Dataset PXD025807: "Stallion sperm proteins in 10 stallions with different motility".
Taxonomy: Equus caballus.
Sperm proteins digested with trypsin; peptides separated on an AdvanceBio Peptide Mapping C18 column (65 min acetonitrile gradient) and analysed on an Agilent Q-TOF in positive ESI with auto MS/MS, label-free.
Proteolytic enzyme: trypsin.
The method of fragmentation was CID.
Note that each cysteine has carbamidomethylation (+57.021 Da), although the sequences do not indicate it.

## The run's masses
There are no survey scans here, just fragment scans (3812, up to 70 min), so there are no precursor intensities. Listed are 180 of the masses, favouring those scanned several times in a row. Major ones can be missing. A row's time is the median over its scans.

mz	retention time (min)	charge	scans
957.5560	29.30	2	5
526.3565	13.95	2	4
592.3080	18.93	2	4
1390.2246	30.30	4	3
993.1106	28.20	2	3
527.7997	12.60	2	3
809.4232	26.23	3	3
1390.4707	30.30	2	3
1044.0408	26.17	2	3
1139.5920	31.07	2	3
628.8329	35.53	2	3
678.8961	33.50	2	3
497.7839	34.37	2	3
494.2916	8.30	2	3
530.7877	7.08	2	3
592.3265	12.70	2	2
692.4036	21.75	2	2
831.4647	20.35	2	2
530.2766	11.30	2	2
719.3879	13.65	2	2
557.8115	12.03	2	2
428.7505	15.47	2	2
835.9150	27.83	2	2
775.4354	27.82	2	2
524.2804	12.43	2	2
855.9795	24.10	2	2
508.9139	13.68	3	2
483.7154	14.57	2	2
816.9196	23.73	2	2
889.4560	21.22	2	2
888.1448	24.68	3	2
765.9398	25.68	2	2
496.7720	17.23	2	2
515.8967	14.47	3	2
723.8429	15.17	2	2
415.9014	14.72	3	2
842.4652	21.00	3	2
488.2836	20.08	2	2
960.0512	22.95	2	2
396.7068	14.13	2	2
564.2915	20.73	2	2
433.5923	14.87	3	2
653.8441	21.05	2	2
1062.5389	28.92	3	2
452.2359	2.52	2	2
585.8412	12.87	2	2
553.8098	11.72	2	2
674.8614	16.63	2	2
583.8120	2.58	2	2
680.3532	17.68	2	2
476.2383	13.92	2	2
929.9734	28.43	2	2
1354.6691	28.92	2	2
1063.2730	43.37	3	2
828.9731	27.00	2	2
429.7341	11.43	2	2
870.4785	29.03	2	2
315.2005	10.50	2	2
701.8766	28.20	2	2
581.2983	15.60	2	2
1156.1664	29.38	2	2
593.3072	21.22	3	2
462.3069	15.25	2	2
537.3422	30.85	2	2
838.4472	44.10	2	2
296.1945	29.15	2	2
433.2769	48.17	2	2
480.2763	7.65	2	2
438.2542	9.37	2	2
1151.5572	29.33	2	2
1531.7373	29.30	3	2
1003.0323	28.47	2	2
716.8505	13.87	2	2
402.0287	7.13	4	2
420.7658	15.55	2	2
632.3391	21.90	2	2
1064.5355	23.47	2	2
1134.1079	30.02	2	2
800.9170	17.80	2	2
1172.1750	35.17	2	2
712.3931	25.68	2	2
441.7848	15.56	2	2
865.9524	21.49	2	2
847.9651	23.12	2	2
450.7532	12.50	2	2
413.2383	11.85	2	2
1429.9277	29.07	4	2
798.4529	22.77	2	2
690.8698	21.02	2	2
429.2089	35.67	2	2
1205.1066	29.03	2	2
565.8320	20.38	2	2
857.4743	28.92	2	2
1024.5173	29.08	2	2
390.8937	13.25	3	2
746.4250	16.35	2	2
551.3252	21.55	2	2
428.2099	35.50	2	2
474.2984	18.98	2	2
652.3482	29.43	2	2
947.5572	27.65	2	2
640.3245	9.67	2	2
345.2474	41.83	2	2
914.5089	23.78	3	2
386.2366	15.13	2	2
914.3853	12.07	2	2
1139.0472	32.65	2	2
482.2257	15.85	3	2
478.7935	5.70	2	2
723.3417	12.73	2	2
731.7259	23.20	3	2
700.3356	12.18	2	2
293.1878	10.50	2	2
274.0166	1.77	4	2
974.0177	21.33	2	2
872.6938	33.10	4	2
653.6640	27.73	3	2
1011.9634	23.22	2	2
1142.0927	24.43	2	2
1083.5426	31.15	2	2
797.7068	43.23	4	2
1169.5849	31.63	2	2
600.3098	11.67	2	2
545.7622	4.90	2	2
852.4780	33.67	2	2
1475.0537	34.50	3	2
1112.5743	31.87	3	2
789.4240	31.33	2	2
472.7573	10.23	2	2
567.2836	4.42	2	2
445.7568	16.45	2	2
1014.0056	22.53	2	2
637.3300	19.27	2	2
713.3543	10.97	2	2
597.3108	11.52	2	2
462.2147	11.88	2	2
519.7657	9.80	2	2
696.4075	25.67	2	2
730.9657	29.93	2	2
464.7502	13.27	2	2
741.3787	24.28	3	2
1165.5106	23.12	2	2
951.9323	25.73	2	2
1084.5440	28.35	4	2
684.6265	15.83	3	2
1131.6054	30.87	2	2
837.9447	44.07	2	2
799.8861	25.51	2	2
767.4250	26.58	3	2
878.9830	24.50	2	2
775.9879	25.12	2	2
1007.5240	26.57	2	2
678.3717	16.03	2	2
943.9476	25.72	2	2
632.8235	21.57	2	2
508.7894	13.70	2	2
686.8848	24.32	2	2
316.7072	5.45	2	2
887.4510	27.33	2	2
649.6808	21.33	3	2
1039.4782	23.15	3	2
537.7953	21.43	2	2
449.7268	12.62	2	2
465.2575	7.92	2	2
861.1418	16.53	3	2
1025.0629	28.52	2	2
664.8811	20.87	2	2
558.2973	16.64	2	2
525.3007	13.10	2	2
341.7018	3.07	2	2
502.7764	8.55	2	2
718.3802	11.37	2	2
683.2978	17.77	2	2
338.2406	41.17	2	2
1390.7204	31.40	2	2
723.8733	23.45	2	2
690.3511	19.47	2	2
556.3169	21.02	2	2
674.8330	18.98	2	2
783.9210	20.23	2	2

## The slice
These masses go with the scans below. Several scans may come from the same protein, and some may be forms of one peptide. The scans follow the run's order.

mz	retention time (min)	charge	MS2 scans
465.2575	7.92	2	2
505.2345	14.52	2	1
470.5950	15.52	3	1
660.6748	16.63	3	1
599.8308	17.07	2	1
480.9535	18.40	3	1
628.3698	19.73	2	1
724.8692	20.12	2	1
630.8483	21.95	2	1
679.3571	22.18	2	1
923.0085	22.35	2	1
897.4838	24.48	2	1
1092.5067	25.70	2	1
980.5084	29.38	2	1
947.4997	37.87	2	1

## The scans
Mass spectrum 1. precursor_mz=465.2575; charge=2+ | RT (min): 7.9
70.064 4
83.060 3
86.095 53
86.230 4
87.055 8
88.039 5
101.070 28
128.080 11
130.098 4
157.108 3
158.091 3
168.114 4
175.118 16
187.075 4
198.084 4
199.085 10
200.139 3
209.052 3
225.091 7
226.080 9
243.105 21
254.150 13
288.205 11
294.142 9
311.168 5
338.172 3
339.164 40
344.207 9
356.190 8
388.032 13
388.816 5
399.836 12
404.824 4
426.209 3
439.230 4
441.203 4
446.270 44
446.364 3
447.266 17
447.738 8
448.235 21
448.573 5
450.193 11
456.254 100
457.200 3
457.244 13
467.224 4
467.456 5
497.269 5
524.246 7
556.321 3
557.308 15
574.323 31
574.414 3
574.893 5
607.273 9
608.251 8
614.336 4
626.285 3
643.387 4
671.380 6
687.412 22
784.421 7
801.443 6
Proposed peptide: QNLQGTLR
Certainty: 99%
Protein: Acrosin (ACR, F6ZRT9)
Peak assignments: 86.095 imm L/I | 87.055 imm N | 101.070 a1 | 157.108 y1-H2O | 158.091 y1-NH3 | 175.118 y1 | 226.080 b2-NH3 | 243.105 b2 | 288.205 y2 | 339.164 b3-NH3 | 344.207 y6++ | 356.190 b3 | 446.270 y4 | 456.254 prec-H2O++ | 467.224 b4-NH3 | 524.246 b5-NH3 | 556.321 y5-H2O | 557.308 y5-NH3 | 574.323 y5 | 687.412 y6 | 784.421 y7-NH3 | 801.443 y7

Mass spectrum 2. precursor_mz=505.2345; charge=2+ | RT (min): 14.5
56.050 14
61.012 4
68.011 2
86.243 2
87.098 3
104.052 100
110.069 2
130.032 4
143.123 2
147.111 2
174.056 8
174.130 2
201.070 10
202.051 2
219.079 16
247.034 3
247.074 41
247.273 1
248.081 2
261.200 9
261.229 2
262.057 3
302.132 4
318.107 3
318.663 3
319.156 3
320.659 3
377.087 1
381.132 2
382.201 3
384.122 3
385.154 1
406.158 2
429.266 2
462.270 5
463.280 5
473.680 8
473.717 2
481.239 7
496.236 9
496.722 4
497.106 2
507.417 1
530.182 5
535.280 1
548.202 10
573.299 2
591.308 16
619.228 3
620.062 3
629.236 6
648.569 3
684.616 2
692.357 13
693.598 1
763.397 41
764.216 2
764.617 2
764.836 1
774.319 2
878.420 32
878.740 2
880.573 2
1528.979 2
Proposed peptide: MDATEAMIK
Certainty: 99%
Protein: Angiotensin-converting enzyme (ACE, F6ZSR4)
Peak assignments: 104.052 imm M | 147.111 y1 | 219.079 a2 | 247.074 b2 | 302.132 internal ATE | 318.107 b3 | 382.201 y7++ | 462.270 y4 | 496.236 prec-H2O++ | 496.722 prec-NH3++ | 530.182 b5-H2O | 548.202 b5 | 573.299 y5-H2O | 591.308 y5 | 619.228 b6 | 692.357 y6 | 763.397 y7 | 878.420 y8

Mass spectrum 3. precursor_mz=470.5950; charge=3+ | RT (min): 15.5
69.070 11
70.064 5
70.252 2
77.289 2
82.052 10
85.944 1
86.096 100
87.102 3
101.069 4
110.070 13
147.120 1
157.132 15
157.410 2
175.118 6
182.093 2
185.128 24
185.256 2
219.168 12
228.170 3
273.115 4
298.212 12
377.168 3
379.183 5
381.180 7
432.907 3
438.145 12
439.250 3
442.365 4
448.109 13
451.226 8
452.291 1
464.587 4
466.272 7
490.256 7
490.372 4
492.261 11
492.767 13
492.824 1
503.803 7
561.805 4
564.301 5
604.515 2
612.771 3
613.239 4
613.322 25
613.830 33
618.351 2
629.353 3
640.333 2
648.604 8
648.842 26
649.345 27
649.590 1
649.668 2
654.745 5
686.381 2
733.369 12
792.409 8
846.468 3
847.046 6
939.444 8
Proposed peptide: IAIEHLDKISDR
Certainty: 99%
Protein: T-complex protein 1 subunit epsilon (CCT5, F6UH83)
Peak assignments: 86.096 imm L/I | 110.070 imm H | 157.132 a2 | 175.118 y1 | 185.128 b2 | 273.115 y2-NH3 | 298.212 b3 | 377.168 y3 | 451.226 internal AIEH | 464.587 prec-H2O+++ | 490.256 y4 | 492.261 y8++ | 492.767 y8++ iso1 | 564.301 b5 | 613.322 y10++ | 618.351 y5 | 640.333 y11-NH3++ | 648.842 y11++ | 649.345 y11++ iso1 | 733.369 y6 | 792.409 b7 | 846.468 y7

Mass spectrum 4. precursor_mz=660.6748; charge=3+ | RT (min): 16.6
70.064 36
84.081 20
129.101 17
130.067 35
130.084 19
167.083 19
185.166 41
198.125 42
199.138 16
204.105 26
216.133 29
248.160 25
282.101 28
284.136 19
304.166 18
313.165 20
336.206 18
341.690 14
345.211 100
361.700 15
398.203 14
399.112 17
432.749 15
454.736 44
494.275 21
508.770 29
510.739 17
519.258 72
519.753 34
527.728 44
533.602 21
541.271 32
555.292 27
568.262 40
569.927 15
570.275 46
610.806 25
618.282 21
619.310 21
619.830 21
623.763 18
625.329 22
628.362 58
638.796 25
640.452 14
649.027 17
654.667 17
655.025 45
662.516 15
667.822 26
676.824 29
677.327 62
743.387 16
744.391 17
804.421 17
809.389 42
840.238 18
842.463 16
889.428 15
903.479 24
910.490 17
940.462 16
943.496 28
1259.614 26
Proposed peptide: KRNPEPWETVDPSVPTK
Certainty: 99%
Protein: Chromosome 1 C15orf48 homolog (A0A9R1SP88)
Peak assignments: 70.064 imm P | 84.081 imm K-NH3 | 129.101 y1-H2O | 130.084 y1-NH3 | 248.160 y2 | 304.166 b5-H2O++ | 345.211 y3 | 361.700 b6++ | 454.736 b7++ | 510.739 b8-NH3++ | 519.258 b8++ | 610.806 b10-NH3++ | 619.310 b10++ | 625.329 b5 | 628.362 y6 | 654.667 prec-H2O+++ | 667.822 b11-H2O++ | 676.824 b11++ | 743.387 y7 | 809.389 b14-H2O++ | 842.463 y8 | 943.496 y9

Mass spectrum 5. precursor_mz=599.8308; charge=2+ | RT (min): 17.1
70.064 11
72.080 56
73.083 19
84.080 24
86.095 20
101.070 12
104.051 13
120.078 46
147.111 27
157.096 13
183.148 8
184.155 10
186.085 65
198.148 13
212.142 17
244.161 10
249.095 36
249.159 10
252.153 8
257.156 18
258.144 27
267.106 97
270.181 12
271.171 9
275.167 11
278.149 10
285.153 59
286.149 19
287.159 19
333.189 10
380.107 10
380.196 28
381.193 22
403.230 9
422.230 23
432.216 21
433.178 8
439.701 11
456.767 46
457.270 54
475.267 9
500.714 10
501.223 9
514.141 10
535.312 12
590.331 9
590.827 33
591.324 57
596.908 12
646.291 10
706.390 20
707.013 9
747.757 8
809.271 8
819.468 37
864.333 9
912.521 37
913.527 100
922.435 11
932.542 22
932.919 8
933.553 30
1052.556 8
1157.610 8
Proposed peptide: EHIIGVFGAQK
Certainty: 99%
Protein: Jacalin-type lectin domain-containing protein (A0A3Q2GVZ5)
Peak assignments: 72.080 imm V | 84.080 imm K-NH3 | 86.095 imm L/I | 101.070 imm Q | 120.078 imm F | 147.111 y1 | 249.095 b2-H2O | 258.144 y2-NH3 | 267.106 b2 | 270.181 internal IGV | 275.167 y2 | 380.196 b3 | 403.230 y4 | 475.267 b4-H2O | 535.312 y10++ | 590.827 prec-H2O++ | 591.324 prec-NH3++ | 706.390 y7 | 819.468 y8 | 932.542 y9 | 1052.556 b10

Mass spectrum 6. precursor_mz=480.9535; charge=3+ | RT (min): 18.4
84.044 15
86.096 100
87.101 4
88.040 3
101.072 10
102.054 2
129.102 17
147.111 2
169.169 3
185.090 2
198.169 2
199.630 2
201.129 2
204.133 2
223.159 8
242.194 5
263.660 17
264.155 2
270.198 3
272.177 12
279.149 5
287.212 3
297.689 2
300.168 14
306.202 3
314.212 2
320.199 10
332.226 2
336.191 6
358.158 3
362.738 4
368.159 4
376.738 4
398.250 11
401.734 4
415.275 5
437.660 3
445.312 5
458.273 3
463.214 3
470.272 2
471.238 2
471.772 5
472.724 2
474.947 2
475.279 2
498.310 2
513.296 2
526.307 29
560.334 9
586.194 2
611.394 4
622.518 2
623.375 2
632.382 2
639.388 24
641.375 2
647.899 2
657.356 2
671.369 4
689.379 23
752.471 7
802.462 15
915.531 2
Proposed peptide: RLQQLIEDLKGK
Certainty: 99%
Protein: Acrosin (ACR, F6ZRT9)
Peak assignments: 84.044 imm E-H2O | 86.096 imm L/I | 88.040 imm D | 101.072 imm Q | 102.054 imm E | 129.102 y1-H2O | 147.111 y1 | 199.630 b3++ | 204.133 y2 | 223.159 y4++ | 242.194 a2 | 263.660 b4++ | 320.199 b5++ | 332.226 y3 | 336.191 y6-H2O++ | 358.158 internal IED | 376.738 b6++ | 398.250 b3 | 401.734 y7++ | 445.312 y4 | 458.273 y8++ | 474.947 prec-H2O+++ | 475.279 prec-NH3+++ | 498.310 a4 | 513.296 y9-H2O++ | 526.307 b4 | 560.334 y5 | 611.394 a5 | 639.388 b5 | 671.369 y6-H2O | 689.379 y6 | 752.471 b6 | 802.462 y7 | 915.531 y8

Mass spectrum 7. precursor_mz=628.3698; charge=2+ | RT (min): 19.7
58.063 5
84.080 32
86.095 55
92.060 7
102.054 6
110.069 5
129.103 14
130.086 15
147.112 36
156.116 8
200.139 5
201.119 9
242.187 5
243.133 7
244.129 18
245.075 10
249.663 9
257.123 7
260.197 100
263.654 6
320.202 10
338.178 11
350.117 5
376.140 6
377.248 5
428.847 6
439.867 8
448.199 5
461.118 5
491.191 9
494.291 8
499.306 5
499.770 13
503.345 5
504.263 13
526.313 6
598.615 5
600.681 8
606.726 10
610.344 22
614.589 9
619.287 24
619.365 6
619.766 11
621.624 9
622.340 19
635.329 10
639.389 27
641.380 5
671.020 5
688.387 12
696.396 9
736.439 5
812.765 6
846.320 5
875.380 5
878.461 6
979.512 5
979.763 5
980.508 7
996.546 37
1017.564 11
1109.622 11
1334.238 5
Compared with scan 6, this peptide measures about 185.11 Da lighter. Recurring here: that scan's b4, b5, b5++ and y1. Moved by the same mass: scan 6's y4 to 260.197 (y2 here), y6 to 504.263 (y4 here).
Proposed peptide: RLQQLIEDLK
Certainty: 99%
Protein: Acrosin (ACR, F6ZRT9)
Peak assignments: 84.080 imm K-NH3 | 86.095 imm L/I | 102.054 imm E | 129.103 y1-H2O | 130.086 y1-NH3 | 147.112 y1 | 242.187 y2-H2O | 243.133 internal IE | 245.075 internal ED | 257.123 internal QQ | 260.197 y2 | 320.202 b5++ | 504.263 y4 | 526.313 b4 | 619.365 prec-H2O++ | 639.389 b5 | 979.512 b8-NH3 | 996.546 b8 | 1109.622 b9

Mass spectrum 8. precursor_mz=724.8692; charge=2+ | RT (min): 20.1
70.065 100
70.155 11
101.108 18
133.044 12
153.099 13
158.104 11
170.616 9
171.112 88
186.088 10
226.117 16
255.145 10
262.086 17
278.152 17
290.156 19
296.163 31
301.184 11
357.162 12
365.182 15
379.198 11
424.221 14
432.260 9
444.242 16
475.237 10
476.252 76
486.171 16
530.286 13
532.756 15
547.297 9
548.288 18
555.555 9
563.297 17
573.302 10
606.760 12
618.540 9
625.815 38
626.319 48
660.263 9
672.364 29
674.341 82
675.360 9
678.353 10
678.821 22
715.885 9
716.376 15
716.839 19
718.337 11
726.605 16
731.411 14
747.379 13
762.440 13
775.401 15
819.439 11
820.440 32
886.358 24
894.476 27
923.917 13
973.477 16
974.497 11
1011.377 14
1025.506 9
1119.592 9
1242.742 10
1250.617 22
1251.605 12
Proposed peptide: TPPQMYLAAPMTK
Certainty: 99%
Protein: IQ domain-containing protein N (A0A9L0S995)
Peak assignments: 70.065 imm P | 101.108 imm K | 171.112 a2 | 226.117 internal PQ | 278.152 b3-H2O | 296.163 b3 | 379.198 y3 | 424.221 b4 | 476.252 y4 | 547.297 y5 | 625.815 y11++ | 626.319 y11++ iso1 | 674.341 y12++ | 731.411 y7 | 894.476 y8 | 973.477 b9 | 1025.506 y9 | 1250.617 y11

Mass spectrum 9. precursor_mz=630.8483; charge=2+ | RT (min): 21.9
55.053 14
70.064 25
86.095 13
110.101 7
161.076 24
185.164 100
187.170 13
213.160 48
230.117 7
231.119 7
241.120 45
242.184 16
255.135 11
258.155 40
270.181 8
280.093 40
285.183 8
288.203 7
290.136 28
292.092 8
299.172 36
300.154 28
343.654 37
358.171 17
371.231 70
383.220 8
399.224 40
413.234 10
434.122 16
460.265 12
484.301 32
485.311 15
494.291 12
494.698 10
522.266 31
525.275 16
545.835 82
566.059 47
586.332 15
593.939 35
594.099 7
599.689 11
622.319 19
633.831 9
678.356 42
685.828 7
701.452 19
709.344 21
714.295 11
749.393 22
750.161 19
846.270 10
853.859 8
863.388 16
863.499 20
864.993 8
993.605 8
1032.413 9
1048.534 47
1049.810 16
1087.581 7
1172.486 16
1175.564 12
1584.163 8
Proposed peptide: LVGEIAFQLDR
Certainty: 85%
Alternative assignments: IVGEIAFQLDR - 10%
The sequence fits with Ile and with Leu.
Protein: Spermatogenesis and centriole associated 1 (SPATC1, A0A9L0TIY4)
Peak assignments (first sequence): 86.095 imm L/I | 185.164 a2 | 213.160 b2 | 242.184 a3 | 270.181 b3 | 300.154 internal GEI | 371.231 a4 | 399.224 b4 | 678.356 y5 | 749.393 y6 | 1048.534 y9

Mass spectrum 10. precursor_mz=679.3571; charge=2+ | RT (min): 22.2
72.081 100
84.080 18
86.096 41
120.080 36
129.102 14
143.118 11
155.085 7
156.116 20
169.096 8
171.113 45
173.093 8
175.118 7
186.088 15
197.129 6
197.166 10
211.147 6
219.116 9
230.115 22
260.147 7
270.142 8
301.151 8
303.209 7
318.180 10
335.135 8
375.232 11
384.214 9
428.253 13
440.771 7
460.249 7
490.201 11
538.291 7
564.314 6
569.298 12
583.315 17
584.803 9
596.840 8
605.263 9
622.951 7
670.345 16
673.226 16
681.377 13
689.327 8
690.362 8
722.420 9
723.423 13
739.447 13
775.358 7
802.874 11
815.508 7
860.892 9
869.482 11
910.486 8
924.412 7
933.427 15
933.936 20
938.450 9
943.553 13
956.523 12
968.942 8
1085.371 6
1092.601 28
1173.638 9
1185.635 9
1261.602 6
Proposed peptide: ATGATSFALYSLR
Certainty: 99%
Protein: Chromosome 1 C15orf48 homolog (A0A9R1SP88)
Peak assignments: 86.096 imm L/I | 120.080 imm F | 173.093 b2 | 175.118 y1 | 230.115 b3 | 301.151 b4 | 375.232 y3 | 538.291 y4 | 584.803 y11-NH3++ | 670.345 prec-H2O++ | 689.327 b8-H2O | 722.420 y6 | 869.482 y7 | 956.523 y8 | 1185.635 y11

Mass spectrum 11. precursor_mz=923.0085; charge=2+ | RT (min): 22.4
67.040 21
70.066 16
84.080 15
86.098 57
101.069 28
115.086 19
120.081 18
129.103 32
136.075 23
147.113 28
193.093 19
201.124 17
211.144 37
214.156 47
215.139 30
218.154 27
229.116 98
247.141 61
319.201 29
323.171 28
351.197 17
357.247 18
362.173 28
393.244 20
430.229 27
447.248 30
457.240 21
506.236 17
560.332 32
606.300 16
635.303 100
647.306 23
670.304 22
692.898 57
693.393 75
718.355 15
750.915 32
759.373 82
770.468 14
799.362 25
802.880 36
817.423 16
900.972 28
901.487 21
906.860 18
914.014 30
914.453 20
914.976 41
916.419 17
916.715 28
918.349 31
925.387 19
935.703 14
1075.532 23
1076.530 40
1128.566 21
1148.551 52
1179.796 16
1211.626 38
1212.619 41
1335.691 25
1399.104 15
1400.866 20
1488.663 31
Proposed peptide: VFVDIRDTEPLIQTAK
Certainty: 99%
Protein: T-complex protein 1 subunit epsilon (CCT5, F6UH83)
Peak assignments: 70.066 imm P | 84.080 imm K-NH3 | 86.098 imm L/I | 101.069 imm Q | 120.081 imm F | 147.113 y1 | 201.124 y2-NH3 | 218.154 y2 | 247.141 b2 | 319.201 y3 | 430.229 y4-NH3 | 447.248 y4 | 560.332 y5 | 692.898 y12++ | 693.393 y12++ iso1 | 770.468 y7 | 914.014 prec-H2O++ | 1075.532 b9

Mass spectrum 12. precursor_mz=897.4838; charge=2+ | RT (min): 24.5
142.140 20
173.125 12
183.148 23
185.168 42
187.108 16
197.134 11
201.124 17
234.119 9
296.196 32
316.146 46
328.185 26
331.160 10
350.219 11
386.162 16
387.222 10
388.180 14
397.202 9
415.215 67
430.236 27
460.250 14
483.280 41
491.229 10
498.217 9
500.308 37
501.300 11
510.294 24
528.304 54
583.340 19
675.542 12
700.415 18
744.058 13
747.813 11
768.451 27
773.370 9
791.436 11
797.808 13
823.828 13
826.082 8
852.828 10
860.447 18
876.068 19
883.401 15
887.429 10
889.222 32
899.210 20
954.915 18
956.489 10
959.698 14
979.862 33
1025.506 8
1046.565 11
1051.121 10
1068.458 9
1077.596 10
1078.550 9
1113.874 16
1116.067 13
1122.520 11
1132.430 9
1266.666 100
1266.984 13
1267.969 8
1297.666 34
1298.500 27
Proposed peptide: TVDVLPDGVEPLVVEGR
Certainty: 90%
Protein: Zonadhesin (ZAN, A0A9L0S0J2)
Peak assignments: 173.125 a2 | 201.124 b2 | 316.146 b3 | 328.185 internal DVL | 387.222 a4 | 397.202 b4-H2O | 415.215 b4 | 460.250 y4 | 498.217 internal PDGVE | 500.308 a5 | 510.294 b5-H2O | 528.304 b5 | 1025.506 b10 | 1266.666 y12

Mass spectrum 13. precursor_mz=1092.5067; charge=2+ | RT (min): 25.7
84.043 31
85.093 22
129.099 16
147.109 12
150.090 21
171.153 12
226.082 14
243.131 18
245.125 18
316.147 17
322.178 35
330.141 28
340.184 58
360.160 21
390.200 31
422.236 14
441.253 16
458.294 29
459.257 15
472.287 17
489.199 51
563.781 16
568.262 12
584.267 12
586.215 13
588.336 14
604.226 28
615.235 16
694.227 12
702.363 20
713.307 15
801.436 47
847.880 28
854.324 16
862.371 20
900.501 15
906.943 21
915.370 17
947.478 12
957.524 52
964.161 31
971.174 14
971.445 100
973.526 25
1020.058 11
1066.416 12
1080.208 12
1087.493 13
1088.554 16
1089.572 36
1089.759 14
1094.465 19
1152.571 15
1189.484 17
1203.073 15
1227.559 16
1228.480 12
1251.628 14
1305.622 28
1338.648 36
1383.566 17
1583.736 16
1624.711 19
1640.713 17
Proposed peptide: ELPFDEDSYMGVVDEPTLK
Certainty: 99%
Protein: Izumo sperm-oocyte fusion 1 (IZUMO1, A0A3Q2KUM8)
Peak assignments: 84.043 imm E-H2O | 243.131 b2 | 322.178 b3-H2O | 340.184 b3 | 458.294 y4 | 489.199 internal PFDE | 584.267 b5-H2O | 702.363 y6 | 713.307 b6-H2O | 801.436 y7 | 900.501 y8 | 915.370 b8-H2O | 957.524 y9 | 971.445 y17++ | 1088.554 y10 | 1251.628 y11 | 1338.648 y12 | 1383.566 b12

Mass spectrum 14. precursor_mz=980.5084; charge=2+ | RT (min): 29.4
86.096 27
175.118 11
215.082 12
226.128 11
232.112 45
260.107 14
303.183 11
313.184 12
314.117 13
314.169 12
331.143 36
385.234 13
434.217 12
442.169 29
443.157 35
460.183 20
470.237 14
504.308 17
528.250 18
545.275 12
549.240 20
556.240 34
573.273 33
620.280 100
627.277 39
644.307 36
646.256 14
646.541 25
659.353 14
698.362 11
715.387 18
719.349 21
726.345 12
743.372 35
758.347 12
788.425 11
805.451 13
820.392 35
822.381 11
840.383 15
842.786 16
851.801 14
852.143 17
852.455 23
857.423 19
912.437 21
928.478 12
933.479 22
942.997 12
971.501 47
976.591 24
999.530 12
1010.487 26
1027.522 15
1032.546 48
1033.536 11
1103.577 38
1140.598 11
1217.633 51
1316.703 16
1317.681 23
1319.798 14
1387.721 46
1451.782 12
Proposed peptide: QMAEIAVNAVLTVADMQR
Certainty: 99%
Protein: T-complex protein 1 subunit epsilon (CCT5, F6UH83)
Peak assignments: 86.096 imm L/I | 175.118 y1 | 232.112 a2 | 260.107 b2 | 303.183 y2 | 314.117 b3-NH3 | 314.169 internal AEI | 331.143 b3 | 434.217 y3 | 442.169 b4-H2O | 443.157 b4-NH3 | 460.183 b4 | 545.275 a5 | 549.240 y4 | 556.240 b5-NH3 | 573.273 b5 | 620.280 y5 | 627.277 b6-NH3 | 644.307 b6 | 719.349 y6 | 726.345 b7-NH3 | 743.372 b7 | 820.392 y7 | 840.383 b8-NH3 | 857.423 b8 | 933.479 y8 | 971.501 prec-H2O++ | 999.530 a10 | 1010.487 b10-NH3 | 1027.522 b10 | 1032.546 y9 | 1103.577 y10 | 1140.598 b11 | 1217.633 y11 | 1316.703 y12 | 1387.721 y13

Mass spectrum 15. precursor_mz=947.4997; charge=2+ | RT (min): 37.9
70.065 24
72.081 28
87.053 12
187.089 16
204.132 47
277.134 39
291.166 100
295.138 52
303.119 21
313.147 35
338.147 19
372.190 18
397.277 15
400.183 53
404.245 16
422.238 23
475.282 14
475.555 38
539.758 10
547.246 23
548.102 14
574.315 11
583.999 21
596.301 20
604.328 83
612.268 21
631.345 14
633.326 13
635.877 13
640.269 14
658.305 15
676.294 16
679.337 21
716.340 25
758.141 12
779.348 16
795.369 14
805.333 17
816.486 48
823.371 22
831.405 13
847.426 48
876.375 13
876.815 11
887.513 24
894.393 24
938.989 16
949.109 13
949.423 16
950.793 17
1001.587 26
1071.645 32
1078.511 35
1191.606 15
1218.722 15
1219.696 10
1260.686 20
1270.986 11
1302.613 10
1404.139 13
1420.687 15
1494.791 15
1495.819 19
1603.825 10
Proposed peptide: GPGTSFEFALAIVEALSGK
Certainty: 98%
Protein: protein deglycase (PARK7, F6WPB4)
Peak assignments: 70.065 imm P | 72.081 imm V | 204.132 y2 | 291.166 y3 | 295.138 b4-H2O | 313.147 b4 | 397.277 internal LAIV | 400.183 b5 | 404.245 y4 | 475.282 y5 | 547.246 b6 | 604.328 y6 | 676.294 b7 | 805.333 b8-H2O | 816.486 y8 | 823.371 b8 | 876.375 b9-H2O | 887.513 y9 | 894.393 b9 | 938.989 prec-NH3++ | 1071.645 y11 | 1078.511 b11 | 1191.606 b12 | 1218.722 y12 | 1494.791 y14 | 1603.825 b16

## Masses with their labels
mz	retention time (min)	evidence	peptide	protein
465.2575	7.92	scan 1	QNLQGTLR	ACR
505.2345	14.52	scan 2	MDATEAMIK	ACE
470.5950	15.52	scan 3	IAIEHLDKISDR	CCT5
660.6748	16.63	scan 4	KRNPEPWETVDPSVPTK	Chromosome 1 C15orf48 homolog (A0A9R1SP88)
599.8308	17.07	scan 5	EHIIGVFGAQK	Jacalin-type lectin domain-containing protein (A0A3Q2GVZ5)
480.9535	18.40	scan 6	RLQQLIEDLKGK	ACR
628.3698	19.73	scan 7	RLQQLIEDLK	ACR
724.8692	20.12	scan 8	TPPQMYLAAPMTK	IQ domain-containing protein N (A0A9L0S995)
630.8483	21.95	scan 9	LVGEIAFQLDR	SPATC1
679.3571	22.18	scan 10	ATGATSFALYSLR	Chromosome 1 C15orf48 homolog (A0A9R1SP88)
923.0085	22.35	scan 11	VFVDIRDTEPLIQTAK	CCT5
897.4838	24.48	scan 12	TVDVLPDGVEPLVVEGR	ZAN
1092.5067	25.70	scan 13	ELPFDEDSYMGVVDEPTLK	IZUMO1
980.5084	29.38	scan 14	QMAEIAVNAVLTVADMQR	CCT5
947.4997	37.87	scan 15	GPGTSFEFALAIVEALSGK	PARK7

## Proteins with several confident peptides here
- Scans 1, 6 and 7: 3 peptides of Acrosin (ACR, F6ZRT9). These scans cover residues 35-42 and 368-379 of its 402 residues.
- Scans 3, 11 and 14: 3 peptides of T-complex protein 1 subunit epsilon (CCT5, F6UH83). These scans cover residues 143-170 and 184-201 of its 541 residues.
- Scans 4 and 10: 2 peptides of Chromosome 1 C15orf48 homolog (A0A9R1SP88). These scans cover residues 82-94 and 103-119 of its 141 residues.